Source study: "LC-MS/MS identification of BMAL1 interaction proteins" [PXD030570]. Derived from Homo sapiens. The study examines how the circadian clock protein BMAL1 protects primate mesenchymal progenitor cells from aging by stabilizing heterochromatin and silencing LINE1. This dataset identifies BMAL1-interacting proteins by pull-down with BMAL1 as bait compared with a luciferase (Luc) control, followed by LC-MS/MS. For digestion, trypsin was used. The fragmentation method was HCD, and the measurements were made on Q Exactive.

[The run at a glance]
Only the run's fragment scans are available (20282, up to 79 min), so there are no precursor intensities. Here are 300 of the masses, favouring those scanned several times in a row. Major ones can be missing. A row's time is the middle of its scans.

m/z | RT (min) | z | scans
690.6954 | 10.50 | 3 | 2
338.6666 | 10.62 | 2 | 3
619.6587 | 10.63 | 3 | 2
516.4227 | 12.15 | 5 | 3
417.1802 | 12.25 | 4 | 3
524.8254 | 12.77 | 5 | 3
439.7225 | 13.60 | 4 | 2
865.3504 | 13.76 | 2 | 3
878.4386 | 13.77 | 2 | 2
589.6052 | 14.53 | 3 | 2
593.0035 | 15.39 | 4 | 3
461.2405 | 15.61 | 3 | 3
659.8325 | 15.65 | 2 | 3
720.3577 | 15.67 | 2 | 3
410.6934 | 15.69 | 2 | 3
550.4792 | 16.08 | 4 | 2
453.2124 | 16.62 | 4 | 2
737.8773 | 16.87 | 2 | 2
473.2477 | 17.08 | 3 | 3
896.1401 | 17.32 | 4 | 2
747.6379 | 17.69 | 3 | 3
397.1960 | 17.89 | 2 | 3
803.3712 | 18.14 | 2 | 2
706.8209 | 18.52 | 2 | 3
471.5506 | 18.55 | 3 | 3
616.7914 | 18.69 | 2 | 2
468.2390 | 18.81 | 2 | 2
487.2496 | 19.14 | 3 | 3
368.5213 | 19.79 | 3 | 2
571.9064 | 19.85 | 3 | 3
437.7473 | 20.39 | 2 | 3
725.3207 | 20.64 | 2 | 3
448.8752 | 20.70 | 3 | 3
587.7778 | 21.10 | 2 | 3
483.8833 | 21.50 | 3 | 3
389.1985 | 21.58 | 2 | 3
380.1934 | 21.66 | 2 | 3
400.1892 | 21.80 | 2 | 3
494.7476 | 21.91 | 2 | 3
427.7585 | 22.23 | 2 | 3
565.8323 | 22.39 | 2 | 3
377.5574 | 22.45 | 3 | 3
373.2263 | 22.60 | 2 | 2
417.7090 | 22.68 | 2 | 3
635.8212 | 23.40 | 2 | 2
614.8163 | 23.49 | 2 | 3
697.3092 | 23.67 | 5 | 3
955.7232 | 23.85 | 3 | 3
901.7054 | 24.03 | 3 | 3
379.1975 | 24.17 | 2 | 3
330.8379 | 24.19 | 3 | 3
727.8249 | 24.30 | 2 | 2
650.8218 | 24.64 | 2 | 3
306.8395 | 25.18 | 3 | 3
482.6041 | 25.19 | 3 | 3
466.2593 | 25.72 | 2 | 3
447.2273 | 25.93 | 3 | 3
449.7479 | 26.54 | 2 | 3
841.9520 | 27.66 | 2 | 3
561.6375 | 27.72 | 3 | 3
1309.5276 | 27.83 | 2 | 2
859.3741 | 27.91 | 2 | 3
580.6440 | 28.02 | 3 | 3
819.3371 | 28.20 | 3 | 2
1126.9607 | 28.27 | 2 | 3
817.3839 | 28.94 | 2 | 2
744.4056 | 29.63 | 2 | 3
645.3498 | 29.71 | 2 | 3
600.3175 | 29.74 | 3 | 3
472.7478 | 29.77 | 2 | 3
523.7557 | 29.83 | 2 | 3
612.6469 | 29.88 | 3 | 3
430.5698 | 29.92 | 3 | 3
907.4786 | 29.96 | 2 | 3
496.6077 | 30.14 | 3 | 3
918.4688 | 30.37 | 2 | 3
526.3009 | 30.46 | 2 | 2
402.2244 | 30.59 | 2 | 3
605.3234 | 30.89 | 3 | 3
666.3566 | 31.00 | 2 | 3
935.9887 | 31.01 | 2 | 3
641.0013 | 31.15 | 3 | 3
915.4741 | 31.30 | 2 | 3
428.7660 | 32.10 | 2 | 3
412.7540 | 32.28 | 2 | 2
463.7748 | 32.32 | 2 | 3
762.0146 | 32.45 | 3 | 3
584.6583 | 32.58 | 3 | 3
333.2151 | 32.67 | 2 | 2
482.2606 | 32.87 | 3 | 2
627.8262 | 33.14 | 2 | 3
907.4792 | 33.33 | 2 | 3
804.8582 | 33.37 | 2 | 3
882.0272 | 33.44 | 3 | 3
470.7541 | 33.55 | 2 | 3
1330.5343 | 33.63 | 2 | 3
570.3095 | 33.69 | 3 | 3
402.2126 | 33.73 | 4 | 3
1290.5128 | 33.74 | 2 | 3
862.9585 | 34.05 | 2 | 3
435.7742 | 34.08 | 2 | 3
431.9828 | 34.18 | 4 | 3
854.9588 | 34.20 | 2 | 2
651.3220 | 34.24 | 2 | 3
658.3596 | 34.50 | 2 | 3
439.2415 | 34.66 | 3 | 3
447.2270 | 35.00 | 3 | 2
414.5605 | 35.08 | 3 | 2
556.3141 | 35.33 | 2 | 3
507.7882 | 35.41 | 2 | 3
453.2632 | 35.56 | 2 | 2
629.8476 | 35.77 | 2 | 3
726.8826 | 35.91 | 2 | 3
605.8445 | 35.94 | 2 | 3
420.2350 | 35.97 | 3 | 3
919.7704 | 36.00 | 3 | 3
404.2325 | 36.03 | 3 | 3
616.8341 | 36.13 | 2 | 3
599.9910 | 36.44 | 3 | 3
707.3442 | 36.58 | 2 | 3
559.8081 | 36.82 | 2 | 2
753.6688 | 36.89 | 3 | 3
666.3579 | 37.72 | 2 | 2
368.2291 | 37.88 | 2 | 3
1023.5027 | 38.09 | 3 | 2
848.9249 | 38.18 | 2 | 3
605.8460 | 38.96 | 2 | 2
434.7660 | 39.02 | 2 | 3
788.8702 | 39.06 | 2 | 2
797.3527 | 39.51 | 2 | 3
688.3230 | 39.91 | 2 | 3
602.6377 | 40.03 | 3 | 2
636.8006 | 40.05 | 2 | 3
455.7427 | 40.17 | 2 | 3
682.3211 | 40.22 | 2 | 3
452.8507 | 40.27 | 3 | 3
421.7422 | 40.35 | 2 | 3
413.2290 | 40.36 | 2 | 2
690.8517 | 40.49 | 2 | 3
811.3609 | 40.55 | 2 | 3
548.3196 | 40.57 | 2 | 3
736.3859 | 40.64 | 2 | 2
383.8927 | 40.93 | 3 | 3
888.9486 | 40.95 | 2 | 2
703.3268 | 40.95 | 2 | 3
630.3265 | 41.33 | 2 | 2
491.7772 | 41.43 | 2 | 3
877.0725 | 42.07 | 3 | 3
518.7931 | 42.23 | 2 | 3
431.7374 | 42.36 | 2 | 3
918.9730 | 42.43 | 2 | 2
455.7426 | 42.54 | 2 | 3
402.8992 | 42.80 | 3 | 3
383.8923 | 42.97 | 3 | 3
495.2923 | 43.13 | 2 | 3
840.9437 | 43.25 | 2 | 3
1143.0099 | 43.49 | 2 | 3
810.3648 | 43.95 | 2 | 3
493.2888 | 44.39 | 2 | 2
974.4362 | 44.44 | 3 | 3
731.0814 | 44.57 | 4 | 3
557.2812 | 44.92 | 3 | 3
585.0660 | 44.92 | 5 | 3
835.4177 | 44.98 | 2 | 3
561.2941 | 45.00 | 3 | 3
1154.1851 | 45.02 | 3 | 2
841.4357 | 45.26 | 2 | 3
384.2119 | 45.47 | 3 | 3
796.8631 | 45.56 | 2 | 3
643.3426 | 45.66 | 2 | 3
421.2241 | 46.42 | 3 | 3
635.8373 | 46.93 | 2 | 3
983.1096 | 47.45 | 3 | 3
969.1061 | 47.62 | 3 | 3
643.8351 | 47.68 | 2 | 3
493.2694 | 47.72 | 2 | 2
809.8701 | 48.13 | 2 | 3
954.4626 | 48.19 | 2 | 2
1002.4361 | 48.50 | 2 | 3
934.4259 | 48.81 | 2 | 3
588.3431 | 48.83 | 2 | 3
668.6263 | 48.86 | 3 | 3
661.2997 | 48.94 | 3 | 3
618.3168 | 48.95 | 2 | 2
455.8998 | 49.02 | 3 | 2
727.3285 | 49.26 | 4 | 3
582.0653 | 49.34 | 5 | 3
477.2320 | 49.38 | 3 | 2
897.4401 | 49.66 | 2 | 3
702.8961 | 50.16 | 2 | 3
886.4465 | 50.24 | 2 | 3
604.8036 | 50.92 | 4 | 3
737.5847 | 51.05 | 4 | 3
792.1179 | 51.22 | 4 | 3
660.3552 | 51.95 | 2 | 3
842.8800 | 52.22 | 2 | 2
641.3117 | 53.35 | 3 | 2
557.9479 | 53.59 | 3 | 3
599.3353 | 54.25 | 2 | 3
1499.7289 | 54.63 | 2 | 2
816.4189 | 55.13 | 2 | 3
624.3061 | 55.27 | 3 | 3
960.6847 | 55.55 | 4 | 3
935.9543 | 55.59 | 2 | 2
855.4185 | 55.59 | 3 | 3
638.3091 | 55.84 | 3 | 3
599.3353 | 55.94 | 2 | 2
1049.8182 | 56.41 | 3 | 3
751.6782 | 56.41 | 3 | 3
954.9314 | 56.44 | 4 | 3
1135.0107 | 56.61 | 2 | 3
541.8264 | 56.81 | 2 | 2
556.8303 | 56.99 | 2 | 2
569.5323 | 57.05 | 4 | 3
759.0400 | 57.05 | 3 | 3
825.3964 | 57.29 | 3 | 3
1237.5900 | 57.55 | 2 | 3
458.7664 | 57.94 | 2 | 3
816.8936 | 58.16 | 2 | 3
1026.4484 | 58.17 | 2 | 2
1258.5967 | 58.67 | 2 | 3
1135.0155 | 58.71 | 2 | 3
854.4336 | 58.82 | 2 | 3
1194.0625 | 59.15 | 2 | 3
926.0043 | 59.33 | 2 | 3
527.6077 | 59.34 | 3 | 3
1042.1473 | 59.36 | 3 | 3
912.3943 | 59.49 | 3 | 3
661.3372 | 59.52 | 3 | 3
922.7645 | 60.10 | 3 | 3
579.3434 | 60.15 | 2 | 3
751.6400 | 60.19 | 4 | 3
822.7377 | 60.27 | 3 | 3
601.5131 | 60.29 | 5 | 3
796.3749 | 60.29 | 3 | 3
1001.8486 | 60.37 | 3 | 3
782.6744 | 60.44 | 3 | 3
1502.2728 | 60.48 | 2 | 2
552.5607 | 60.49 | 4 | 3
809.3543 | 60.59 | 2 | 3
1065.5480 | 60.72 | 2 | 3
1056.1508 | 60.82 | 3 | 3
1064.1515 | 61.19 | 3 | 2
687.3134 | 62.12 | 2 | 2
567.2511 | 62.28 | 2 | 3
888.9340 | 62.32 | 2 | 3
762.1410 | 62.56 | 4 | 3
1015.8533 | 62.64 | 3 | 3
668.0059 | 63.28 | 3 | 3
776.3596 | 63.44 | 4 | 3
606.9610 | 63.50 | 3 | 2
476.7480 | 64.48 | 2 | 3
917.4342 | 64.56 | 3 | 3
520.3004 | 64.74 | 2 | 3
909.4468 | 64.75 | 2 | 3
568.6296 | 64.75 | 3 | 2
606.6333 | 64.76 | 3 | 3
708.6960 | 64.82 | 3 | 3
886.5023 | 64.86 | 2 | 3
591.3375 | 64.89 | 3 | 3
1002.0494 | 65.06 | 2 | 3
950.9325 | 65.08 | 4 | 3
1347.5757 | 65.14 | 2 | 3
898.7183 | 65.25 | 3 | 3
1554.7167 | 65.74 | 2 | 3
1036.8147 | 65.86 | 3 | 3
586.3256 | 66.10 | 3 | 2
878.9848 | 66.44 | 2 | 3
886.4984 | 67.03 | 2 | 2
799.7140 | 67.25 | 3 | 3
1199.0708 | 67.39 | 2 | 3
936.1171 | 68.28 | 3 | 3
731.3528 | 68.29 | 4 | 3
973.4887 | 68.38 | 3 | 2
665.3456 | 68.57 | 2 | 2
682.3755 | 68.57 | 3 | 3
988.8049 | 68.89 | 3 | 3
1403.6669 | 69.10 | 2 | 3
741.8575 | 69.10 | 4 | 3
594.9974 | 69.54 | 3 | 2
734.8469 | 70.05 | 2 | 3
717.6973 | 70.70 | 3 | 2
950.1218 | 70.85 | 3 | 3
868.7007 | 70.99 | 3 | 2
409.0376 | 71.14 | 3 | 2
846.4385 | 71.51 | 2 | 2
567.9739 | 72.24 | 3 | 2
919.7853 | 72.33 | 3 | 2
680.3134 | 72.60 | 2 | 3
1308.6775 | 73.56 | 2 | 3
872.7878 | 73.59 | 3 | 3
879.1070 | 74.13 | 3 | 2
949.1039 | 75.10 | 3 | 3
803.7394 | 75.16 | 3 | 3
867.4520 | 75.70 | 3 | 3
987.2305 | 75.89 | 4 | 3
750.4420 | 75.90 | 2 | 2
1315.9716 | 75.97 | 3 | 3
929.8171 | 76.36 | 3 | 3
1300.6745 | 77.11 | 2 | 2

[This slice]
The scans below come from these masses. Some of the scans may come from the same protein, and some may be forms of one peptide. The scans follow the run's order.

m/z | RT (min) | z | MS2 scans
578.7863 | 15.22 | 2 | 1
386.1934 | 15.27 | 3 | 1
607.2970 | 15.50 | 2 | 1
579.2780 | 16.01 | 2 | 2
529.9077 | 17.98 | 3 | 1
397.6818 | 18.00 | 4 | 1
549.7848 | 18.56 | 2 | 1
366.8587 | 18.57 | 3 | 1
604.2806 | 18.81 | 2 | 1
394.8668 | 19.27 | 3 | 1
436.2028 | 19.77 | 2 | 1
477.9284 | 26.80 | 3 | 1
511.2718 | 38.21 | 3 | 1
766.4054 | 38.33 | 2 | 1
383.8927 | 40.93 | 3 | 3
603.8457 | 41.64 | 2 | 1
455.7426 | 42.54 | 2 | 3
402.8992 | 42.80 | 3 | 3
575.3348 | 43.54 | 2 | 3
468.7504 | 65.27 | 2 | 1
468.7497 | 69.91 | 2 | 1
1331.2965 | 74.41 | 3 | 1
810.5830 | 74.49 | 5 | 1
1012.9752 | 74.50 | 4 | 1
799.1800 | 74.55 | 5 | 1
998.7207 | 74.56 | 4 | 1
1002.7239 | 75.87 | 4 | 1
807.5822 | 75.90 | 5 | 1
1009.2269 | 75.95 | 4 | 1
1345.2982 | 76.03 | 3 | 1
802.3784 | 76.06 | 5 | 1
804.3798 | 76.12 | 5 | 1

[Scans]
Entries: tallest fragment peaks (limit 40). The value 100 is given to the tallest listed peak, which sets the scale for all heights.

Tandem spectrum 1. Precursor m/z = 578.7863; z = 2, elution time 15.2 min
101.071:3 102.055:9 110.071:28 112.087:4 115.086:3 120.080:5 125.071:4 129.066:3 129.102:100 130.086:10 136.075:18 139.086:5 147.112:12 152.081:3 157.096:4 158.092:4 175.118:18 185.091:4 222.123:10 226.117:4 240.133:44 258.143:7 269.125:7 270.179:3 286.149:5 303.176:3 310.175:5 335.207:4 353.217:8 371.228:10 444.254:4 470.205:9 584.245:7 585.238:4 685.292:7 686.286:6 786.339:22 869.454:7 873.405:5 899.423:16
Candidate sequences:
1) EKITTNC(+57.02)YK: 0.99
From: Basic helix-loop-helix ARNT-like protein 1 (BMAL1, O00327)
Peak annotations: 102.055 (a1) | 129.102 (y1-H2O) | 130.086 (y1-NH3) | 136.075 (Imm-Y) | 147.112 (y1) | 240.133 (b2-H2O) | 258.143 (b2) | 310.175 (y2) | 353.217 (b3-H2O) | 371.228 (b3) | 470.205 (y3) | 584.245 (y4) | 685.292 (y5) | 786.339 (y6) | 899.423 (y7)

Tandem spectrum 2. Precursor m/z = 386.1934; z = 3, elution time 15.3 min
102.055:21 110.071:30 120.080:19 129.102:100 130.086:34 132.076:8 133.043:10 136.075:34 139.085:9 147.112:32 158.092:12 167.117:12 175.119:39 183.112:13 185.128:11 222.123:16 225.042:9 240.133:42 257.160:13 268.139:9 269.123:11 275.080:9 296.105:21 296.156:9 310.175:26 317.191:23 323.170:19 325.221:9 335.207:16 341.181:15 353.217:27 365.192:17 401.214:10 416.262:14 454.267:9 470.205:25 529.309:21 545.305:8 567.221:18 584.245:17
Same neutral mass as scan 1, in a different charge state and at about the same time. Shared peaks include that scan's y1, y2, y3 and y4.
Candidate sequences:
1) EKITTNC(+57.02)YK: 0.99
From: Basic helix-loop-helix ARNT-like protein 1 (BMAL1, O00327)
Peak annotations: 102.055 (a1) | 129.102 (y1-H2O) | 130.086 (y1-NH3) | 133.043 (Imm-C(cam)) | 136.075 (Imm-Y) | 147.112 (y1) | 240.133 (b2-H2O) | 310.175 (y2) | 353.217 (b3-H2O) | 454.267 (b4-H2O) | 470.205 (y3) | 567.221 (y4-NH3) | 584.245 (y4)

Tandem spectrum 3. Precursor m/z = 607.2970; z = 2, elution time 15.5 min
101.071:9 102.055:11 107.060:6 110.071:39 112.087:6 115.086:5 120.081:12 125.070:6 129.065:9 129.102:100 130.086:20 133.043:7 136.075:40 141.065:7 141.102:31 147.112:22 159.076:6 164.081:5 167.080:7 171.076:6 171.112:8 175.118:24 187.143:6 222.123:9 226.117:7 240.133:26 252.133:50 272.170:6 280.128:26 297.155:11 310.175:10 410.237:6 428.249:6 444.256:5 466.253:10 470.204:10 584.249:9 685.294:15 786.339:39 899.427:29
Candidate sequences:
1) EK(+57.02)ITTNC(+57.02)YK: 0.45
2) (+57.02)-EKITTNC(+57.02)YK: 0.20
3) E(+57.02)KITTNC(+57.02)YK: 0.10
4) other: 0.25
The site of the modification is ambiguous.
From: Basic helix-loop-helix ARNT-like protein 1 (BMAL1, O00327), if the peptide is right
Peak annotations, assuming the first: 102.055 (a1) | 129.102 (y1-H2O) | 130.086 (y1-NH3) | 133.043 (Imm-C(cam)) | 136.075 (Imm-Y) | 147.112 (y1) | 297.155 (b2-H2O) | 310.175 (y2) | 410.237 (b3-H2O) | 428.249 (b3) | 470.204 (y3) | 584.249 (y4) | 685.294 (y5) | 786.339 (y6) | 899.427 (y7)

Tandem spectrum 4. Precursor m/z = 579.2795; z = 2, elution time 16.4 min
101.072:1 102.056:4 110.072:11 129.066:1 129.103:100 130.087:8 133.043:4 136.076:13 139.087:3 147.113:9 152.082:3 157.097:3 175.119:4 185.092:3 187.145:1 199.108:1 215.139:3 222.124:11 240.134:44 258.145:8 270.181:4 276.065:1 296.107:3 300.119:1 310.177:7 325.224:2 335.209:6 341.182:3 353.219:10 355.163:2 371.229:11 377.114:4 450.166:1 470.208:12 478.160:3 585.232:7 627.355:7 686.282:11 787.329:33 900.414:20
Compared with scan 2, the neutral mass is about 0.99 Da heavier. Shared peaks include scan 2's y1, y2 and y3. Moved by the same mass: scan 2's y4 to 585.232.
Candidate sequences:
1) EKITTN(+0.98)C(+57.02)YK: 0.99
From: Basic helix-loop-helix ARNT-like protein 1 (BMAL1, O00327)
Peak annotations: 102.056 (a1) | 129.103 (y1-H2O) | 130.087 (y1-NH3) | 133.043 (Imm-C(cam)) | 136.076 (Imm-Y) | 147.113 (y1) | 187.145 (internal-IT-CO) | 215.139 (internal-IT) | 240.134 (b2-H2O) | 258.145 (b2) | 276.065 (internal-N(+0.98)C(+57.02)) | 310.177 (y2) | 353.219 (b3-H2O) | 371.229 (b3) | 377.114 (internal-TN(+0.98)C(+57.02)) | 470.208 (y3) | 478.160 (internal-TTN(+0.98)C(+57.02)) | 585.232 (y4) | 686.282 (y5) | 787.329 (y6) | 900.414 (y7)

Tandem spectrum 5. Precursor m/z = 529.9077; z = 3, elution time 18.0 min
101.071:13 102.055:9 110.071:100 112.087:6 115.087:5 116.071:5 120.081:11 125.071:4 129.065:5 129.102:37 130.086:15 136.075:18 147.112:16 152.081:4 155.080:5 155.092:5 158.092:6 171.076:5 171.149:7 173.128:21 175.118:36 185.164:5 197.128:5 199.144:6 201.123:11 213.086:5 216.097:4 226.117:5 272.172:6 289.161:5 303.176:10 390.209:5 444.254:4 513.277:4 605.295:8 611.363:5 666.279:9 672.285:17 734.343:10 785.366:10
Candidate sequences:
1) HQDDIGHLAEC(+57.02)HR: 0.45
2) other: 0.55
From: Basic helix-loop-helix ARNT-like protein 1 (BMAL1, O00327), if the peptide is right
Peak annotations: 101.071 (Imm-Q) | 102.055 (Imm-E) | 110.071 (Imm-H) | 112.087 (Imm-R-NH3) | 158.092 (y1-NH3) | 175.118 (y1) | 666.279 (b6) | 672.285 (y5) | 785.366 (y6)

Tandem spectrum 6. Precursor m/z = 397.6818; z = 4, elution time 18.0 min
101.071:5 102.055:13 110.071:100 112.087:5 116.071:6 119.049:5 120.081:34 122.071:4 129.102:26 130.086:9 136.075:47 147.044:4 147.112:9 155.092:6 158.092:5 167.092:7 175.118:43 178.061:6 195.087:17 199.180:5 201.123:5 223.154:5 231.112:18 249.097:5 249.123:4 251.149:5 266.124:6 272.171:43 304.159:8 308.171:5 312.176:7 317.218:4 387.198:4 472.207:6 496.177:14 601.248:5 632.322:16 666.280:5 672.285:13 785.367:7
Candidate sequences:
1) HQDDIGHLAEC(+57.02)HR: 0.99
From: Basic helix-loop-helix ARNT-like protein 1 (BMAL1, O00327)
Peak annotations: 101.071 (Imm-Q) | 102.055 (Imm-E) | 110.071 (Imm-H) | 112.087 (Imm-R-NH3) | 158.092 (y1-NH3) | 175.118 (y1) | 249.097 (b2-NH3) | 266.124 (b2) | 308.171 (internal-IGH) | 312.176 (y2) | 472.207 (y3) | 496.177 (b4) | 601.248 (y4) | 666.280 (b6) | 672.285 (y5) | 785.367 (y6)

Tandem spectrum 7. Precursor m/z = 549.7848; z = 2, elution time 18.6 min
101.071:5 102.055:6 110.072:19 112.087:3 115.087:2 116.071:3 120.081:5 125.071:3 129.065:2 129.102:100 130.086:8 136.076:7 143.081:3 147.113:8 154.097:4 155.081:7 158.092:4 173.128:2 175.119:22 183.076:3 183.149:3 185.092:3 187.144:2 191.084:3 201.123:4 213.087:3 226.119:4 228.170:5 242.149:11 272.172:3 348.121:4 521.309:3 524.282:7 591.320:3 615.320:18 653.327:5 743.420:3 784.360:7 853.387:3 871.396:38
Candidate sequences:
1) VKSMEYVSR: 0.99
From: Basic helix-loop-helix ARNT-like protein 1 (BMAL1, O00327)
Peak annotations: 102.055 (Imm-E) | 112.087 (Imm-R-NH3) | 136.076 (Imm-Y) | 158.092 (y1-NH3) | 175.119 (y1) | 228.170 (b2) | 348.121 (internal-SME) | 524.282 (y4) | 653.327 (y5) | 784.360 (y6) | 853.387 (y7-H2O) | 871.396 (y7)

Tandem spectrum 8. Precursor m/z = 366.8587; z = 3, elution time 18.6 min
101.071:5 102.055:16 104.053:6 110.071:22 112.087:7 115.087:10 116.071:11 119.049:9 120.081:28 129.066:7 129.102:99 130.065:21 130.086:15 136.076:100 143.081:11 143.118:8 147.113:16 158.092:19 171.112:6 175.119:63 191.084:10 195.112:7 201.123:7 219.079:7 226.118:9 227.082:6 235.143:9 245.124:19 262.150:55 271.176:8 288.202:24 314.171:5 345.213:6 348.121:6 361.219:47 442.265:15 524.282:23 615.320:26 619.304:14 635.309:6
Candidate sequences:
1) VKSMEYVSR: 0.98
From: Basic helix-loop-helix ARNT-like protein 1 (BMAL1, O00327)
Peak annotations: 102.055 (Imm-E) | 104.053 (Imm-M) | 112.087 (Imm-R-NH3) | 136.076 (Imm-Y) | 158.092 (y1-NH3) | 175.119 (y1) | 191.084 (internal-SM-CO) | 219.079 (internal-SM) | 245.124 (y2-NH3) | 262.150 (y2) | 348.121 (internal-SME) | 361.219 (y3) | 524.282 (y4) | 635.309 (y5-H2O)

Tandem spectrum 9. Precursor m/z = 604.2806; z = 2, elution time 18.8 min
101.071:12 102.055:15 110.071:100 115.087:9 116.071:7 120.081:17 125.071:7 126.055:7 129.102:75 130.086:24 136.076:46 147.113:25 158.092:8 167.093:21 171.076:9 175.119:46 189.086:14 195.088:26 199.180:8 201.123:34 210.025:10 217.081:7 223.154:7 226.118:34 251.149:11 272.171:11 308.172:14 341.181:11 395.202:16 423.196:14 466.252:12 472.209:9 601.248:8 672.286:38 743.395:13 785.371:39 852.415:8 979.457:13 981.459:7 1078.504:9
Compared with scan 6, the neutral mass is about 380.15 Da lighter. Recurring here: scan 6's y1, y3, y4, y5 and y6.
Candidate sequences:
1) DIGHLAEC(+57.02)HR: 0.90
From: Basic helix-loop-helix ARNT-like protein 1 (BMAL1, O00327)
Peak annotations: 102.055 (Imm-E) | 110.071 (Imm-H) | 158.092 (y1-NH3) | 175.119 (y1) | 201.123 (a2) | 308.172 (internal-IGH) | 395.202 (a4) | 423.196 (b4) | 472.209 (y3) | 601.248 (y4) | 672.286 (y5) | 785.371 (y6) | 979.457 (y8)

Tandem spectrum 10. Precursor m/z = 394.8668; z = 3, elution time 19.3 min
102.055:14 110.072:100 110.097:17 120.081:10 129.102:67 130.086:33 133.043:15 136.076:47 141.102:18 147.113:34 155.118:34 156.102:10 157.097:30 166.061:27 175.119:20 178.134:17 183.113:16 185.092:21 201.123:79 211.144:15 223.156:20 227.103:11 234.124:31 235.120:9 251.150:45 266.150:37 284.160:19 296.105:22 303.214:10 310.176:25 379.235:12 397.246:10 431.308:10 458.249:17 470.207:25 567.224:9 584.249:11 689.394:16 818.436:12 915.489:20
Against scan 2, this peptide measures about 26.02 Da heavier. Recurring here: that scan's y1, y2, y3 and y4.
Candidate sequences:
1) (+26.02)-EKITTNC(+57.02)YK: 0.80
2) other: 0.20
From: Basic helix-loop-helix ARNT-like protein 1 (BMAL1, O00327), if the peptide is right
Peak annotations: 102.055 (Imm-E) | 129.102 (y1-H2O) | 130.086 (y1-NH3) | 133.043 (Imm-C(cam)) | 136.076 (Imm-Y) | 147.113 (y1) | 266.150 (b2-H2O) | 284.160 (b2) | 310.176 (y2) | 379.235 (b3-H2O) | 397.246 (b3) | 470.207 (y3) | 567.224 (y4-NH3) | 584.249 (y4)

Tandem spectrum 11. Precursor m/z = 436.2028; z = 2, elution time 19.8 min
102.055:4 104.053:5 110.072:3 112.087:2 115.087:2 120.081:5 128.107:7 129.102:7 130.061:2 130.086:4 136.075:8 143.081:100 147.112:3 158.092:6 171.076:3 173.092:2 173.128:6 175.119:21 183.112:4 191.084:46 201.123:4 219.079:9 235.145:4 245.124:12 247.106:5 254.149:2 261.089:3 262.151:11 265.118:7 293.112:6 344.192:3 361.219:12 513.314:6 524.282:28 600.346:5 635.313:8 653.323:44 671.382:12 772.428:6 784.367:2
Relative to scan 8, this peptide measures about 227.16 Da lighter. Recurring here: that scan's y1, y2, y3 and y4.
Candidate sequences:
1) SMEYVSR: 0.99
From: Basic helix-loop-helix ARNT-like protein 1 (BMAL1, O00327)
Peak annotations: 102.055 (Imm-E) | 104.053 (Imm-M) | 112.087 (Imm-R-NH3) | 136.075 (Imm-Y) | 158.092 (y1-NH3) | 175.119 (y1) | 191.084 (a2) | 219.079 (b2) | 245.124 (y2-NH3) | 261.089 (internal-ME) | 262.151 (y2) | 265.118 (internal-EY-CO) | 293.112 (internal-EY) | 344.192 (y3-NH3) | 361.219 (y3) | 524.282 (y4) | 635.313 (y5-H2O) | 653.323 (y5) | 784.367 (y6)
Another precursor seems to contribute: VTASPLQR, charge 2, m/z 436.25; its peaks: 201.123 (b2) | 513.314 (y4) | 600.346 (y5) | 671.382 (y6) | 772.428 (y7)

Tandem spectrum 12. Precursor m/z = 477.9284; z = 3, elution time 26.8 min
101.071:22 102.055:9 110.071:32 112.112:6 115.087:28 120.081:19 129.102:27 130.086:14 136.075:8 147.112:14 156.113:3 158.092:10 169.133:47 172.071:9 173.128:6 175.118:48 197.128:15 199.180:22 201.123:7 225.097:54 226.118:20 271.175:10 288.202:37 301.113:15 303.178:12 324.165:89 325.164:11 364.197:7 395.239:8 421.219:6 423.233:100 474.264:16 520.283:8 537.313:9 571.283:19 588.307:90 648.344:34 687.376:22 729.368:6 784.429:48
Candidate sequences:
1) SHVVPQPVNGEIR: 0.99
From: Basic helix-loop-helix ARNT-like protein 1 (BMAL1, O00327)
Peak annotations: 101.071 (Imm-Q) | 102.055 (Imm-E) | 110.071 (Imm-H) | 158.092 (y1-NH3) | 169.133 (internal-VP-CO) | 172.071 (internal-NG) | 175.118 (y1) | 197.128 (internal-VP) | 225.097 (b2) | 226.118 (internal-PQ) | 271.175 (y2-NH3) | 288.202 (y2) | 301.113 (internal-NGE) | 324.165 (b3) | 364.197 (b7-H2O++) | 395.239 (a4) | 423.233 (b4) | 474.264 (y4) | 520.283 (b5) | 571.283 (y5-NH3) | 588.307 (y5) | 648.344 (b6) | 687.376 (y6) | 784.429 (y7)

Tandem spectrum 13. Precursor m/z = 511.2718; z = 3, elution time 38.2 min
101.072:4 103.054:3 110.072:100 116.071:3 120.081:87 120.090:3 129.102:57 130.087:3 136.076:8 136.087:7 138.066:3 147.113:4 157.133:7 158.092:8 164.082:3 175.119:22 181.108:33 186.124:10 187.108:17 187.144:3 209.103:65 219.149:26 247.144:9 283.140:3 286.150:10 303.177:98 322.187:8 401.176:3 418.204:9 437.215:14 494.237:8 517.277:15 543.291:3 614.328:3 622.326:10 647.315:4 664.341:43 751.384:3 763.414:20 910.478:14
Candidate sequences:
1) HAIDGKFVFVDQR: 0.99
From: Basic helix-loop-helix ARNT-like protein 1 (BMAL1, O00327)
Peak annotations: 101.072 (Imm-Q) | 110.072 (Imm-H) | 120.081 (Imm-F) | 158.092 (y1-NH3) | 175.119 (y1) | 181.108 (a2) | 186.124 (internal-GK) | 209.103 (b2) | 219.149 (internal-FV-CO) | 247.144 (internal-FV) | 286.150 (y2-NH3) | 303.177 (y2) | 322.187 (b3) | 401.176 (y3-NH3) | 418.204 (y3) | 437.215 (b4) | 494.237 (b5) | 517.277 (y4) | 622.326 (b6) | 647.315 (y5-NH3) | 664.341 (y5) | 751.384 (b7-H2O) | 763.414 (y6) | 910.478 (y7)

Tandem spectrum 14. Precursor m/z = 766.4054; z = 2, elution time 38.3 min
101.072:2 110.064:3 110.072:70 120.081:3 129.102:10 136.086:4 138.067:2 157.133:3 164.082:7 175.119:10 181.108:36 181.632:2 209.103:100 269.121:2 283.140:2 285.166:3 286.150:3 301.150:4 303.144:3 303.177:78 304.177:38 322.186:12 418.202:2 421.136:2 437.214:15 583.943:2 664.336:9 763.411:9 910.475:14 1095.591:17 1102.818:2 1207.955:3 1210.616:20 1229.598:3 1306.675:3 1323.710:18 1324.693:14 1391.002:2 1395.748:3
The same neutral mass as scan 13, in a different charge state and at about the same time. Recurring here: scan 13's b3, b4, y1, y2, y3, y5, y6 and y7.
Candidate sequences:
1) HAIDGKFVFVDQR: 0.99
From: Basic helix-loop-helix ARNT-like protein 1 (BMAL1, O00327)
Peak annotations: 101.072 (Imm-Q) | 110.072 (Imm-H) | 120.081 (Imm-F) | 175.119 (y1) | 181.108 (a2) | 209.103 (b2) | 285.166 (y2-H2O) | 286.150 (y2-NH3) | 301.150 (internal-DGK) | 303.177 (y2) | 304.177 (b3-H2O) | 322.186 (b3) | 418.202 (y3) | 437.214 (b4) | 664.336 (y5) | 763.411 (y6) | 910.475 (y7) | 1095.591 (y9) | 1210.616 (y10) | 1306.675 (y11-NH3) | 1323.710 (y11)

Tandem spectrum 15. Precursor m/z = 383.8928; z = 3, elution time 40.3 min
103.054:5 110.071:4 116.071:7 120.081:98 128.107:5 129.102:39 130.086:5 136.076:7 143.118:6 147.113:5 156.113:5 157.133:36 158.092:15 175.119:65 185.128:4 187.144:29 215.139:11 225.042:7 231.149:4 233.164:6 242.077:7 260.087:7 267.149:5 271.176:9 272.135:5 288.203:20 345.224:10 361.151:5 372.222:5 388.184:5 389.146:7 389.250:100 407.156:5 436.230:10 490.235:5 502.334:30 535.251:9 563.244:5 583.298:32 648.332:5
Candidate sequences:
1) IKDGSFITLR: 0.90
From: Basic helix-loop-helix ARNT-like protein 1 (BMAL1, O00327)
Peak annotations: 120.081 (Imm-F) | 158.092 (y1-NH3) | 175.119 (y1) | 187.144 (internal-IT-CO) | 215.139 (internal-IT) | 242.077 (internal-DGS-H2O) | 260.087 (internal-DGS) | 271.176 (y2-NH3) | 288.203 (y2) | 372.222 (y3-NH3) | 388.184 (internal-KDGS) | 389.250 (y3) | 407.156 (internal-DGSF) | 502.334 (y4) | 648.332 (b6)

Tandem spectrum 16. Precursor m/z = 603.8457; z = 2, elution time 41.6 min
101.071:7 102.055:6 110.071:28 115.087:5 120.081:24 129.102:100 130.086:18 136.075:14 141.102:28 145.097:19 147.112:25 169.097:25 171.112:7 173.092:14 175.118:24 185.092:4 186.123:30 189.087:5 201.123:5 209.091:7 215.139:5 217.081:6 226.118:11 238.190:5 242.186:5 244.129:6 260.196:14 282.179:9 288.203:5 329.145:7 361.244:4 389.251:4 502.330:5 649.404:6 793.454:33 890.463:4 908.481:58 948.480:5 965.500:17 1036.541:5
Candidate sequences:
1) (+57.02)-IKDGSFITLR: 0.50
2) IK(+57.02)DGSFITLR: 0.15
3) IKD(+57.02)GSFITLR: 0.10
4) other: 0.25
The site of the modification is ambiguous.
From: Basic helix-loop-helix ARNT-like protein 1 (BMAL1, O00327), if the peptide is right
Peak annotations, assuming the first: 120.081 (Imm-F) | 171.112 (b1) | 175.118 (y1) | 282.179 (b2-NH3) | 288.203 (y2) | 389.251 (y3) | 502.330 (y4) | 649.404 (y5) | 793.454 (y7) | 890.463 (y8-H2O) | 908.481 (y8)

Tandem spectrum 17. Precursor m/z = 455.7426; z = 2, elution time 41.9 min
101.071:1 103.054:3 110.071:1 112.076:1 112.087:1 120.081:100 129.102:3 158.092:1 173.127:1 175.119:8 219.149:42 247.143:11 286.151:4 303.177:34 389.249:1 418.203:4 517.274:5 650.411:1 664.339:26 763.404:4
Compared with scan 13, the neutral mass is about 621.32 Da lighter. Recurring here: scan 13's y1, y2, y3, y4, y5 and y6.
Candidate sequences:
1) FVFVDQR: 0.99
From: Basic helix-loop-helix ARNT-like protein 1 (BMAL1, O00327)
Peak annotations: 101.071 (Imm-Q) | 112.087 (Imm-R-NH3) | 120.081 (Imm-F) | 158.092 (y1-NH3) | 175.119 (y1) | 219.149 (a2) | 247.143 (b2) | 286.151 (y2-NH3) | 303.177 (y2) | 418.203 (y3) | 517.274 (y4) | 664.339 (y5) | 763.404 (y6)

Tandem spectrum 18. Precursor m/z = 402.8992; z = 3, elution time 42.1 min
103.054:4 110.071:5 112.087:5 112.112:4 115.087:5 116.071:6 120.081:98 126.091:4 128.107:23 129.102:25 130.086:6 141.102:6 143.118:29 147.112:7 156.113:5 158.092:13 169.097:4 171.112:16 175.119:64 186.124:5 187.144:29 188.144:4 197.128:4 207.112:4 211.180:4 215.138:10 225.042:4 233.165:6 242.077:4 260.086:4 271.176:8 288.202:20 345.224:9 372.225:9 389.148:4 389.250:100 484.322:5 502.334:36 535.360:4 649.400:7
Relative to scan 15, the neutral mass is about 57.02 Da heavier. Shared peaks include scan 15's y1, y2, y3 and y4.
Candidate sequences:
1) (+57.02)-IKDGSFITLR: 0.80
2) IKD(+57.02)GSFITLR: 0.05
3) IK(+57.02)DGSFITLR: 0.05
The site of the modification is ambiguous.
From: Basic helix-loop-helix ARNT-like protein 1 (BMAL1, O00327)
Peak annotations, assuming the first: 112.087 (Imm-R-NH3) | 120.081 (Imm-F) | 141.102 (b2-H2O++) | 143.118 (a1) | 158.092 (y1-NH3) | 171.112 (b1) | 175.119 (y1) | 186.124 (y3-H2O++) | 187.144 (internal-IT-CO) | 197.128 (internal-IT-H2O) | 215.138 (internal-IT) | 242.077 (internal-DGS-H2O) | 260.086 (internal-DGS) | 271.176 (y2-NH3) | 288.202 (y2) | 372.225 (y3-NH3) | 389.250 (y3) | 484.322 (y4-H2O) | 502.334 (y4) | 649.400 (y5)

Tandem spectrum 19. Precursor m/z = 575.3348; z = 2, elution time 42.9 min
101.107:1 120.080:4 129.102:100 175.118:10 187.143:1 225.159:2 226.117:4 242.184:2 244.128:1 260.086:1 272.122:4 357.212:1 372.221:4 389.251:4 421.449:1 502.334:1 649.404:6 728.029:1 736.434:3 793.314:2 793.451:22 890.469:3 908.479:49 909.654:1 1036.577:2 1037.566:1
The same neutral mass as scan 15, in a different charge state, but 3 min later. The peaks in common include scan 15's y1, y3 and y4.
Candidate sequences:
1) IKDGSFITLR: 0.99
From: Basic helix-loop-helix ARNT-like protein 1 (BMAL1, O00327)
Peak annotations: 101.107 (Imm-K) | 120.080 (Imm-F) | 175.118 (y1) | 225.159 (b2-NH3) | 242.184 (b2) | 244.128 (internal-KD) | 260.086 (internal-DGS) | 357.212 (b3) | 372.221 (y3-NH3) | 389.251 (y3) | 502.334 (y4) | 649.404 (y5) | 736.434 (y6) | 793.451 (y7) | 890.469 (y8-H2O) | 908.479 (y8) | 1036.577 (y9)

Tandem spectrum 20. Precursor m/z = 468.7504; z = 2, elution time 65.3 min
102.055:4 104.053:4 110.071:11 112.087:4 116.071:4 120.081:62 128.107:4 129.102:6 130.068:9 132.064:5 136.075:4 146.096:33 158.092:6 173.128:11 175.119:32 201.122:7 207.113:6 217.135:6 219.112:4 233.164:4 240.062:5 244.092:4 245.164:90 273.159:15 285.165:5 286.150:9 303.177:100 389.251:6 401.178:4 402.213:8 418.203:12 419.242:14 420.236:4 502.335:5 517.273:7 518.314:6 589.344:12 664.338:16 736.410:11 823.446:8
Against scan 17, this peptide measures about 26.02 Da heavier. The peaks in common include that scan's y1, y2, y3, y4 and y5. Shifted by that mass: scan 17's b2 to 273.159.
Candidate sequences:
1) (+26.02)-FVFVDQR: 0.85
2) other: 0.15
From: Basic helix-loop-helix ARNT-like protein 1 (BMAL1, O00327)
Peak annotations: 112.087 (Imm-R-NH3) | 120.081 (Imm-F) | 146.096 (a1) | 158.092 (y1-NH3) | 175.119 (y1) | 244.092 (internal-DQ) | 245.164 (a2) | 273.159 (b2) | 285.165 (y2-H2O) | 286.150 (y2-NH3) | 303.177 (y2) | 401.178 (y3-NH3) | 402.213 (b3-H2O) | 418.203 (y3) | 517.273 (y4) | 664.338 (y5)

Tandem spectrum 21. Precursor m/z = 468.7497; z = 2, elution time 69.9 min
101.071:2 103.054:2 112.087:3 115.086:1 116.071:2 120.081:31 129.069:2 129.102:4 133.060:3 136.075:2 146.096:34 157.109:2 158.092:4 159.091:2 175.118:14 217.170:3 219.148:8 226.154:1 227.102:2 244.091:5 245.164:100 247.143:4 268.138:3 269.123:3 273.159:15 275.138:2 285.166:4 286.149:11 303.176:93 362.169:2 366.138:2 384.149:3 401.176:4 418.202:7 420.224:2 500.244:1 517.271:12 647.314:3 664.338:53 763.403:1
Same precursor as scan 20, but 5 min later. Shared peaks include scan 20's b2, y1, y2, y3, y4 and y5.
Candidate sequences:
1) (+26.02)-FVFVDQR: 0.85
2) other: 0.15
From: Basic helix-loop-helix ARNT-like protein 1 (BMAL1, O00327)
Peak annotations: 101.071 (Imm-Q) | 112.087 (Imm-R-NH3) | 120.081 (Imm-F) | 146.096 (a1) | 157.109 (y1-H2O) | 158.092 (y1-NH3) | 175.118 (y1) | 219.148 (internal-VF-CO) | 244.091 (internal-DQ) | 245.164 (a2) | 247.143 (internal-VF) | 273.159 (b2) | 285.166 (y2-H2O) | 286.149 (y2-NH3) | 303.176 (y2) | 362.169 (internal-FVD) | 401.176 (y3-NH3) | 418.202 (y3) | 420.224 (b3) | 500.244 (y4-NH3) | 517.271 (y4) | 647.314 (y5-NH3) | 664.338 (y5) | 763.403 (y6)

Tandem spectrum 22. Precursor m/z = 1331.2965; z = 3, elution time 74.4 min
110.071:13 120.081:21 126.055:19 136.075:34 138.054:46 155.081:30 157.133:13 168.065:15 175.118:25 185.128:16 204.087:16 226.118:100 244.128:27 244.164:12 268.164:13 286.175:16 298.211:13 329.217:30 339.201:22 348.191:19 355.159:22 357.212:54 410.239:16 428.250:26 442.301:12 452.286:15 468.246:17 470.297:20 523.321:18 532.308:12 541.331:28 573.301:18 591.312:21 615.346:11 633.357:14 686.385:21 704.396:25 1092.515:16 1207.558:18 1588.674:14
Candidate sequences:
1) ATAILAYLPQELLGTSC(+57.02)YEYFHQDDIGHLAEC(+57.02)HR: 0.60
2) other: 0.40
From: Basic helix-loop-helix ARNT-like protein 1 (BMAL1, O00327), if the peptide is right
Peak annotations: 110.071 (Imm-H) | 120.081 (Imm-F) | 136.075 (Imm-Y) | 155.081 (b2-H2O) | 157.133 (internal-AI-CO) | 175.118 (y1) | 185.128 (internal-AI) | 226.118 (b3-H2O) | 244.128 (b3) | 268.164 (internal-TAI-H2O) | 286.175 (internal-TAI) | 298.211 (internal-AIL) | 329.217 (a4) | 339.201 (b4-H2O) | 348.191 (internal-LAY) | 355.159 (internal-PQE) | 357.212 (b4) | 442.301 (a5) | 452.286 (b5-H2O) | 468.246 (internal-LPQE) | 470.297 (b5) | 523.321 (b6-H2O) | 541.331 (b6) | 686.385 (b7-H2O) | 704.396 (b7) | 1207.558 (y10)

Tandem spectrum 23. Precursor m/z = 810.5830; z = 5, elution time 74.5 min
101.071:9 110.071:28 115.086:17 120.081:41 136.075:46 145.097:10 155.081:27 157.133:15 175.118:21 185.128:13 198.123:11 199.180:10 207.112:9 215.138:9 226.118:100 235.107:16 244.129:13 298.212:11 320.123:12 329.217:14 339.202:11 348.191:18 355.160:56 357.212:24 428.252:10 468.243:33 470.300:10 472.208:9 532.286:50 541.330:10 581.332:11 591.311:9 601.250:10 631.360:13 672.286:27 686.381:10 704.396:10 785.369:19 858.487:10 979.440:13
Candidate sequences:
1) ATAILAYLPQELLGTSC(+57.02)YEYFH(+57.02)QDDIGHLAEC(+57.02)HR: 0.10
2) ATAILAYLPQELLGTSC(+57.02)YEYFHQDD(+57.02)IGHLAEC(+57.02)HR: 0.10
3) ATAILAYLPQELLGTSC(+57.02)YEYFHQD(+57.02)DIGHLAEC(+57.02)HR: 0.05
4) other: 0.75
The site of the modification is ambiguous.
From: Basic helix-loop-helix ARNT-like protein 1 (BMAL1, O00327), if the peptide is right
Peak annotations, assuming the first: 101.071 (Imm-Q) | 110.071 (Imm-H) | 120.081 (Imm-F) | 136.075 (Imm-Y) | 145.097 (a2) | 155.081 (b2-H2O) | 157.133 (internal-AI-CO) | 175.118 (y1) | 185.128 (internal-AI) | 207.112 (internal-AY-CO) | 226.118 (b3-H2O) | 235.107 (internal-AY) | 244.129 (b3) | 298.212 (internal-AIL) | 329.217 (a4) | 339.202 (b4-H2O) | 348.191 (internal-LAY) | 355.160 (internal-PQE) | 357.212 (b4) | 468.243 (internal-LPQE) | 470.300 (b5) | 472.208 (y3) | 541.330 (b6) | 581.332 (internal-PQELL) | 601.250 (y4) | 672.286 (y5) | 686.381 (b7-H2O) | 704.396 (b7) | 785.369 (y6)

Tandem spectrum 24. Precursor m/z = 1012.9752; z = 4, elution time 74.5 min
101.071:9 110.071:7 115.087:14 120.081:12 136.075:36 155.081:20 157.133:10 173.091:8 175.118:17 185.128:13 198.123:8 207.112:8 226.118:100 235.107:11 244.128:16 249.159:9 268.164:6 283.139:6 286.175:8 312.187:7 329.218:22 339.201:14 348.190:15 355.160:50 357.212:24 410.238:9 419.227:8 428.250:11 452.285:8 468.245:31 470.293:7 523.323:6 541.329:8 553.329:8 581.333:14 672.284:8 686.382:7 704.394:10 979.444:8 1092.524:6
Candidate sequences: no reliable match

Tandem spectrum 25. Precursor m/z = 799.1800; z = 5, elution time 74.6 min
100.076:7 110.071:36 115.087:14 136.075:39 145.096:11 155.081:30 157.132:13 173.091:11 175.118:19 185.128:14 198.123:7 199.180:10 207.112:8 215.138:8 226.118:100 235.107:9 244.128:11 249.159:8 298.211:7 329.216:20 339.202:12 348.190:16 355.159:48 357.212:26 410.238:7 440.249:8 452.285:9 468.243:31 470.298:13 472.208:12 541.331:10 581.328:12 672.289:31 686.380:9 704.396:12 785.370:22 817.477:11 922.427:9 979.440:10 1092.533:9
Against scan 6, this peptide measures about 2404.17 Da heavier. Shared peaks include scan 6's y1, y3, y5 and y6.
Candidate sequences:
1) ATAILAYLPQELLGTSC(+57.02)YEYFHQDDIGHLAEC(+57.02)HR: 0.90
From: Basic helix-loop-helix ARNT-like protein 1 (BMAL1, O00327)
Peak annotations: 110.071 (Imm-H) | 136.075 (Imm-Y) | 145.096 (a2) | 155.081 (b2-H2O) | 157.132 (internal-AI-CO) | 173.091 (b2) | 175.118 (y1) | 185.128 (internal-AI) | 207.112 (internal-AY-CO) | 226.118 (b3-H2O) | 235.107 (internal-AY) | 244.128 (b3) | 298.211 (internal-AIL) | 329.216 (a4) | 339.202 (b4-H2O) | 348.190 (internal-LAY) | 355.159 (internal-PQE) | 357.212 (b4) | 452.285 (b5-H2O) | 468.243 (internal-LPQE) | 470.298 (b5) | 472.208 (y3) | 541.331 (b6) | 581.328 (internal-PQELL) | 672.289 (y5) | 686.380 (b7-H2O) | 704.396 (b7) | 785.370 (y6) | 817.477 (b8) | 922.427 (y7) | 979.440 (y8) | 1092.533 (y9)

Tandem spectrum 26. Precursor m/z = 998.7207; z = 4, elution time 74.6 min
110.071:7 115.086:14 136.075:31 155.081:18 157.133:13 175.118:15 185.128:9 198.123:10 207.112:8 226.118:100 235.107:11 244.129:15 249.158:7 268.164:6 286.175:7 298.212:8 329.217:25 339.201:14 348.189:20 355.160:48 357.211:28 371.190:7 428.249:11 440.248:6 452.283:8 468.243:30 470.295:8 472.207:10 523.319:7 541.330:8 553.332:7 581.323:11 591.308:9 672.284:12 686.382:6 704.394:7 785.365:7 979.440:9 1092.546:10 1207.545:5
The same neutral mass as scan 25, in a different charge state and at about the same time. Shared peaks include that scan's b6, b7, y1, y3, y5, y6, y8 and y9.
Candidate sequences:
1) ATAILAYLPQELLGTSC(+57.02)YEYFHQDDIGHLAEC(+57.02)HR: 0.90
From: Basic helix-loop-helix ARNT-like protein 1 (BMAL1, O00327)
Peak annotations: 110.071 (Imm-H) | 136.075 (Imm-Y) | 155.081 (b2-H2O) | 157.133 (internal-AI-CO) | 175.118 (y1) | 185.128 (internal-AI) | 207.112 (internal-AY-CO) | 226.118 (b3-H2O) | 235.107 (internal-AY) | 244.129 (b3) | 268.164 (internal-TAI-H2O) | 286.175 (internal-TAI) | 298.212 (internal-AIL) | 329.217 (a4) | 339.201 (b4-H2O) | 348.189 (internal-LAY) | 355.160 (internal-PQE) | 357.211 (b4) | 371.190 (internal-QEL) | 452.283 (b5-H2O) | 468.243 (internal-LPQE) | 470.295 (b5) | 472.207 (y3) | 523.319 (b6-H2O) | 541.330 (b6) | 581.323 (internal-PQELL) | 672.284 (y5) | 686.382 (b7-H2O) | 704.394 (b7) | 785.365 (y6) | 979.440 (y8) | 1092.546 (y9) | 1207.545 (y10)

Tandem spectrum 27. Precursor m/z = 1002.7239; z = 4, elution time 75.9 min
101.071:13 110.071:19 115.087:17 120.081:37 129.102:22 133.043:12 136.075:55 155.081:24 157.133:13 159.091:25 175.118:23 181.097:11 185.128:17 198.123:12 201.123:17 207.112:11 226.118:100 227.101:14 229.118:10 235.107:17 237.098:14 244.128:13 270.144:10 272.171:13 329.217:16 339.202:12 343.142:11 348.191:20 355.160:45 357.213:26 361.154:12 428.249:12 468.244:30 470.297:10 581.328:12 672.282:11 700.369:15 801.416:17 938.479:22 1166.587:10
Candidate sequences:
1) ATAILAYLPQELLGTSC(+57.02)YEYFHQDDIGH(+15.99)LAEC(+57.02)HR: 0.15
2) ATAILAYLPQELLGTSC(+57.02)YEYFH(+15.99)QDDIGHLAEC(+57.02)HR: 0.15
3) other: 0.70
The site of the modification is ambiguous.
From: Basic helix-loop-helix ARNT-like protein 1 (BMAL1, O00327), if the peptide is right
Peak annotations, assuming the first: 101.071 (Imm-Q) | 110.071 (Imm-H) | 120.081 (Imm-F) | 133.043 (Imm-C(cam)) | 136.075 (Imm-Y) | 155.081 (b2-H2O) | 157.133 (internal-AI-CO) | 175.118 (y1) | 185.128 (internal-AI) | 201.123 (internal-DI-CO) | 207.112 (internal-AY-CO) | 226.118 (b3-H2O) | 229.118 (internal-DI) | 235.107 (internal-AY) | 244.128 (b3) | 329.217 (a4) | 339.202 (b4-H2O) | 348.191 (internal-LAY) | 355.160 (internal-PQE) | 357.213 (b4) | 468.244 (internal-LPQE) | 470.297 (b5) | 581.328 (internal-PQELL) | 672.282 (y5)

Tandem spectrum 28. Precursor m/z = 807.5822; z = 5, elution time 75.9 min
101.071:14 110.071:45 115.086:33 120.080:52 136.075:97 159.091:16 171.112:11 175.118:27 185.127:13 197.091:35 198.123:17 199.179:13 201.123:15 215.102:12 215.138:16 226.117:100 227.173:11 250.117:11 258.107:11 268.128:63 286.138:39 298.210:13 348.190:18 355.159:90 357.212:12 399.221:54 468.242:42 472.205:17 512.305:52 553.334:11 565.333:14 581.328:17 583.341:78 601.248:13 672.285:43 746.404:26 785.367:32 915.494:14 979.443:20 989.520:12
Candidate sequences:
1) (+42.01)-ATAILAYLPQELLGTSC(+57.02)YEYFHQDDIGHLAEC(+57.02)HR: 0.40
2) other: 0.60
From: Basic helix-loop-helix ARNT-like protein 1 (BMAL1, O00327), if the peptide is right
Peak annotations: 101.071 (Imm-Q) | 110.071 (Imm-H) | 120.080 (Imm-F) | 136.075 (Imm-Y) | 171.112 (internal-LG) | 175.118 (y1) | 185.127 (internal-AI) | 197.091 (b2-H2O) | 198.123 (internal-PQ-CO) | 199.179 (internal-IL-CO) | 215.102 (b2) | 226.117 (internal-PQ) | 227.173 (internal-IL) | 258.107 (internal-QE) | 268.128 (b3-H2O) | 286.138 (b3) | 298.210 (internal-AIL) | 348.190 (internal-LAY) | 355.159 (internal-PQE) | 399.221 (b4) | 468.242 (internal-LPQE) | 472.205 (y3) | 512.305 (b5) | 565.333 (b6-H2O) | 581.328 (internal-PQELL) | 583.341 (b6) | 601.248 (y4) | 672.285 (y5) | 746.404 (b7) | 785.367 (y6) | 979.443 (y8)

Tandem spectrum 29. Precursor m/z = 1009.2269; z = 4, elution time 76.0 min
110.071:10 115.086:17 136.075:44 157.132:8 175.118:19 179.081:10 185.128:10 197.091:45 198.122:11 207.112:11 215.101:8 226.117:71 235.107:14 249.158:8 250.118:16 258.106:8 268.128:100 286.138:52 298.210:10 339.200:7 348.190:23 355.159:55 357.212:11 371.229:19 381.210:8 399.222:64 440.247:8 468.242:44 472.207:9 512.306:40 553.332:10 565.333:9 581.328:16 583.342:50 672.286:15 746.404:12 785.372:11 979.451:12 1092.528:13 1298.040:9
Candidate sequences:
1) (+42.01)-ATAILAYLPQELLGTSC(+57.02)YEYFHQDDIGHLAEC(+57.02)HR: 0.40
2) other: 0.60
From: Basic helix-loop-helix ARNT-like protein 1 (BMAL1, O00327), if the peptide is right
Peak annotations: 110.071 (Imm-H) | 136.075 (Imm-Y) | 157.132 (internal-AI-CO) | 175.118 (y1) | 185.128 (internal-AI) | 197.091 (b2-H2O) | 198.122 (internal-PQ-CO) | 207.112 (internal-AY-CO) | 215.101 (b2) | 226.117 (internal-PQ) | 235.107 (internal-AY) | 258.106 (internal-QE) | 268.128 (b3-H2O) | 286.138 (b3) | 298.210 (internal-AIL) | 339.200 (internal-LPQ) | 348.190 (internal-LAY) | 355.159 (internal-PQE) | 371.229 (a4) | 381.210 (b4-H2O) | 399.222 (b4) | 468.242 (internal-LPQE) | 472.207 (y3) | 512.306 (b5) | 565.333 (b6-H2O) | 581.328 (internal-PQELL) | 583.342 (b6) | 672.286 (y5) | 746.404 (b7) | 785.372 (y6) | 979.451 (y8) | 1092.528 (y9) | 1298.040 (y21++)

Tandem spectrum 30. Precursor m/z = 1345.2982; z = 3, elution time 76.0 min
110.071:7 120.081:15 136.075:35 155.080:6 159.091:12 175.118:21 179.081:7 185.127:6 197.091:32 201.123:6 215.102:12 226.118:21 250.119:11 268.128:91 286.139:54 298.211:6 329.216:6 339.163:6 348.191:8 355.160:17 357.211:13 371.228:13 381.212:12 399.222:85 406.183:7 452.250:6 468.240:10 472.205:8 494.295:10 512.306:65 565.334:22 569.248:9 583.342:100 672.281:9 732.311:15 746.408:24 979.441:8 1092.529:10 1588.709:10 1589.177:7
Candidate sequences:
1) (+42.01)-ATAILAYLPQELLGTSC(+57.02)YEYFHQDDIGHLAEC(+57.02)HR: 0.40
2) other: 0.60
From: Basic helix-loop-helix ARNT-like protein 1 (BMAL1, O00327), if the peptide is right
Peak annotations: 110.071 (Imm-H) | 120.081 (Imm-F) | 136.075 (Imm-Y) | 175.118 (y1) | 185.127 (internal-AI) | 197.091 (b2-H2O) | 215.102 (b2) | 226.118 (internal-PQ) | 268.128 (b3-H2O) | 286.139 (b3) | 298.211 (internal-AIL) | 348.191 (internal-LAY) | 355.160 (internal-PQE) | 371.228 (a4) | 381.212 (b4-H2O) | 399.222 (b4) | 468.240 (internal-LPQE) | 472.205 (y3) | 494.295 (b5-H2O) | 512.306 (b5) | 565.334 (b6-H2O) | 583.342 (b6) | 672.281 (y5) | 746.408 (b7) | 979.441 (y8) | 1092.529 (y9)

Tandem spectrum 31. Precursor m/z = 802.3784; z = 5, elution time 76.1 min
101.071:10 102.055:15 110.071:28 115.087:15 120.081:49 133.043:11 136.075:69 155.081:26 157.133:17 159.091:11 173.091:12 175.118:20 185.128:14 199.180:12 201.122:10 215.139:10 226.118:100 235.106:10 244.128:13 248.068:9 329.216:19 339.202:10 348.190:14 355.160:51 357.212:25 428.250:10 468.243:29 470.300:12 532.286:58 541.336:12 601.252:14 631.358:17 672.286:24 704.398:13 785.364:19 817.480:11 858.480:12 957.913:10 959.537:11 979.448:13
Candidate sequences:
1) ATAILAYLPQELLGTSC(+57.02)YEYFH(+15.99)QDDIGHLAEC(+57.02)HR: 0.25
2) ATAILAYLP(+15.99)QELLGTSC(+57.02)YEYFHQDDIGHLAEC(+57.02)HR: 0.05
3) other: 0.70
The site of the modification is ambiguous.
From: Basic helix-loop-helix ARNT-like protein 1 (BMAL1, O00327), if the peptide is right
Peak annotations, assuming the first: 101.071 (Imm-Q) | 102.055 (Imm-E) | 110.071 (Imm-H) | 120.081 (Imm-F) | 133.043 (Imm-C(cam)) | 136.075 (Imm-Y) | 155.081 (b2-H2O) | 157.133 (internal-AI-CO) | 173.091 (b2) | 175.118 (y1) | 185.128 (internal-AI) | 226.118 (b3-H2O) | 235.106 (internal-AY) | 244.128 (b3) | 248.068 (internal-SC(+57.02)) | 329.216 (a4) | 339.202 (b4-H2O) | 348.190 (internal-LAY) | 355.160 (internal-PQE) | 357.212 (b4) | 468.243 (internal-LPQE) | 470.300 (b5) | 541.336 (b6) | 601.252 (y4) | 672.286 (y5) | 704.398 (b7) | 785.364 (y6) | 817.480 (b8) | 979.448 (y8)

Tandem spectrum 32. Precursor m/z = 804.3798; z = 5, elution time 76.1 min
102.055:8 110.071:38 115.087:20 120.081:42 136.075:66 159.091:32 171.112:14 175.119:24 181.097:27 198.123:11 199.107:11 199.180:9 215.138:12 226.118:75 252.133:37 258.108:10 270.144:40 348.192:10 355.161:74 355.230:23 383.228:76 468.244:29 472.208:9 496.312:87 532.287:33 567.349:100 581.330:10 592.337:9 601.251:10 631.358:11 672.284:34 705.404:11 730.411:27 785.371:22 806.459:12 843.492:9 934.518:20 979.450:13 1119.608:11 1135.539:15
Candidate sequences:
1) (+26.02)-ATAILAYLPQELLGTSC(+57.02)YEYFHQDDIGHLAEC(+57.02)HR: 0.40
2) other: 0.60
From: Basic helix-loop-helix ARNT-like protein 1 (BMAL1, O00327), if the peptide is right
Peak annotations: 102.055 (Imm-E) | 110.071 (Imm-H) | 120.081 (Imm-F) | 136.075 (Imm-Y) | 171.112 (a2) | 175.119 (y1) | 181.097 (b2-H2O) | 198.123 (internal-PQ-CO) | 199.107 (b2) | 226.118 (internal-PQ) | 252.133 (b3-H2O) | 258.108 (internal-QE) | 270.144 (b3) | 348.192 (internal-LAY) | 355.161 (internal-PQE) | 383.228 (b4) | 468.244 (internal-LPQE) | 472.208 (y3) | 496.312 (b5) | 567.349 (b6) | 581.330 (internal-PQELL) | 601.251 (y4) | 672.284 (y5) | 730.411 (b7) | 785.371 (y6) | 843.492 (b8) | 979.450 (y8)

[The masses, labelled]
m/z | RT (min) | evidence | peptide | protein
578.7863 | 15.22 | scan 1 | EKITTNC(+57.02)YK | BMAL1
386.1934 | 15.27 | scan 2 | EKITTNC(+57.02)YK | BMAL1
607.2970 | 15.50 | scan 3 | EK(+57.02)ITTNC(+57.02)YK (only a guess) | BMAL1, if the peptide is right
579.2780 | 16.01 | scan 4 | EKITTN(+0.98)C(+57.02)YK | BMAL1
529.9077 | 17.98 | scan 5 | HQDDIGHLAEC(+57.02)HR (only a guess) | BMAL1, if the peptide is right
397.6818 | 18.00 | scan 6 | HQDDIGHLAEC(+57.02)HR | BMAL1
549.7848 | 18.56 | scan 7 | VKSMEYVSR | BMAL1
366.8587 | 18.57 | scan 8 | VKSMEYVSR | BMAL1
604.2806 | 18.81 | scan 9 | DIGHLAEC(+57.02)HR | BMAL1
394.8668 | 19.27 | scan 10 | (+26.02)-EKITTNC(+57.02)YK (uncertain) | BMAL1, if the peptide is right
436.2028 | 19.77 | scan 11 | SMEYVSR | BMAL1
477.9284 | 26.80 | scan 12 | SHVVPQPVNGEIR | BMAL1
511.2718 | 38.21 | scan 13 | HAIDGKFVFVDQR | BMAL1
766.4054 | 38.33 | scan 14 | HAIDGKFVFVDQR | BMAL1
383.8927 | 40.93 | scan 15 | IKDGSFITLR | BMAL1
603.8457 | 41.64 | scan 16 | (+57.02)-IKDGSFITLR (only a guess) | BMAL1, if the peptide is right
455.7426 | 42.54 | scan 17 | FVFVDQR | BMAL1
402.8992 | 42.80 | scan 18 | (+57.02)-IKDGSFITLR (site uncertain) | BMAL1
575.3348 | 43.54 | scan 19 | IKDGSFITLR | BMAL1
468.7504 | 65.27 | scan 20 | (+26.02)-FVFVDQR | BMAL1
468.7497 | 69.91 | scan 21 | (+26.02)-FVFVDQR | BMAL1
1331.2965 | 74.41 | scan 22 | ATAILAYLPQELLGTSC(+57.02)YEYFHQDDIGHLAEC(+57.02)HR (uncertain) | BMAL1, if the peptide is right
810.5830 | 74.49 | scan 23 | ATAILAYLPQELLGTSC(+57.02)YEYFH(+57.02)QDDIGHLAEC(+57.02)HR (only a guess) | BMAL1, if the peptide is right
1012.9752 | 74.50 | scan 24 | unknown | -
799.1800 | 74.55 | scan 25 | ATAILAYLPQELLGTSC(+57.02)YEYFHQDDIGHLAEC(+57.02)HR | BMAL1
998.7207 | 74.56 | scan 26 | ATAILAYLPQELLGTSC(+57.02)YEYFHQDDIGHLAEC(+57.02)HR | BMAL1
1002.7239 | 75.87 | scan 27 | ATAILAYLPQELLGTSC(+57.02)YEYFHQDDIGH(+15.99)LAEC(+57.02)HR (only a guess) | BMAL1, if the peptide is right
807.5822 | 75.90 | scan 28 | (+42.01)-ATAILAYLPQELLGTSC(+57.02)YEYFHQDDIGHLAEC(+57.02)HR (only a guess) | BMAL1, if the peptide is right
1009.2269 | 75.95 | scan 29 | (+42.01)-ATAILAYLPQELLGTSC(+57.02)YEYFHQDDIGHLAEC(+57.02)HR (only a guess) | BMAL1, if the peptide is right
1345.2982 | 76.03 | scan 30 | (+42.01)-ATAILAYLPQELLGTSC(+57.02)YEYFHQDDIGHLAEC(+57.02)HR (only a guess) | BMAL1, if the peptide is right
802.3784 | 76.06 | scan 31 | ATAILAYLPQELLGTSC(+57.02)YEYFH(+15.99)QDDIGHLAEC(+57.02)HR (only a guess) | BMAL1, if the peptide is right
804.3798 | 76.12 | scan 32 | (+26.02)-ATAILAYLPQELLGTSC(+57.02)YEYFHQDDIGHLAEC(+57.02)HR (only a guess) | BMAL1, if the peptide is right

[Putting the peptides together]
- Scans 1, 2, 4, 6, 7, 8, 9, 11, 12, 13, 14, 15, 17, 18, 19, 20, 21, 25 and 26: 10 peptides of Basic helix-loop-helix ARNT-like protein 1 (BMAL1, O00327). These scans cover residues 322-390, 397-405 and 408-417 of its 626 residues. Scans 3, 5, 10, 16, 22, 23, 27, 28, 29, 30, 31 and 32 may belong here too.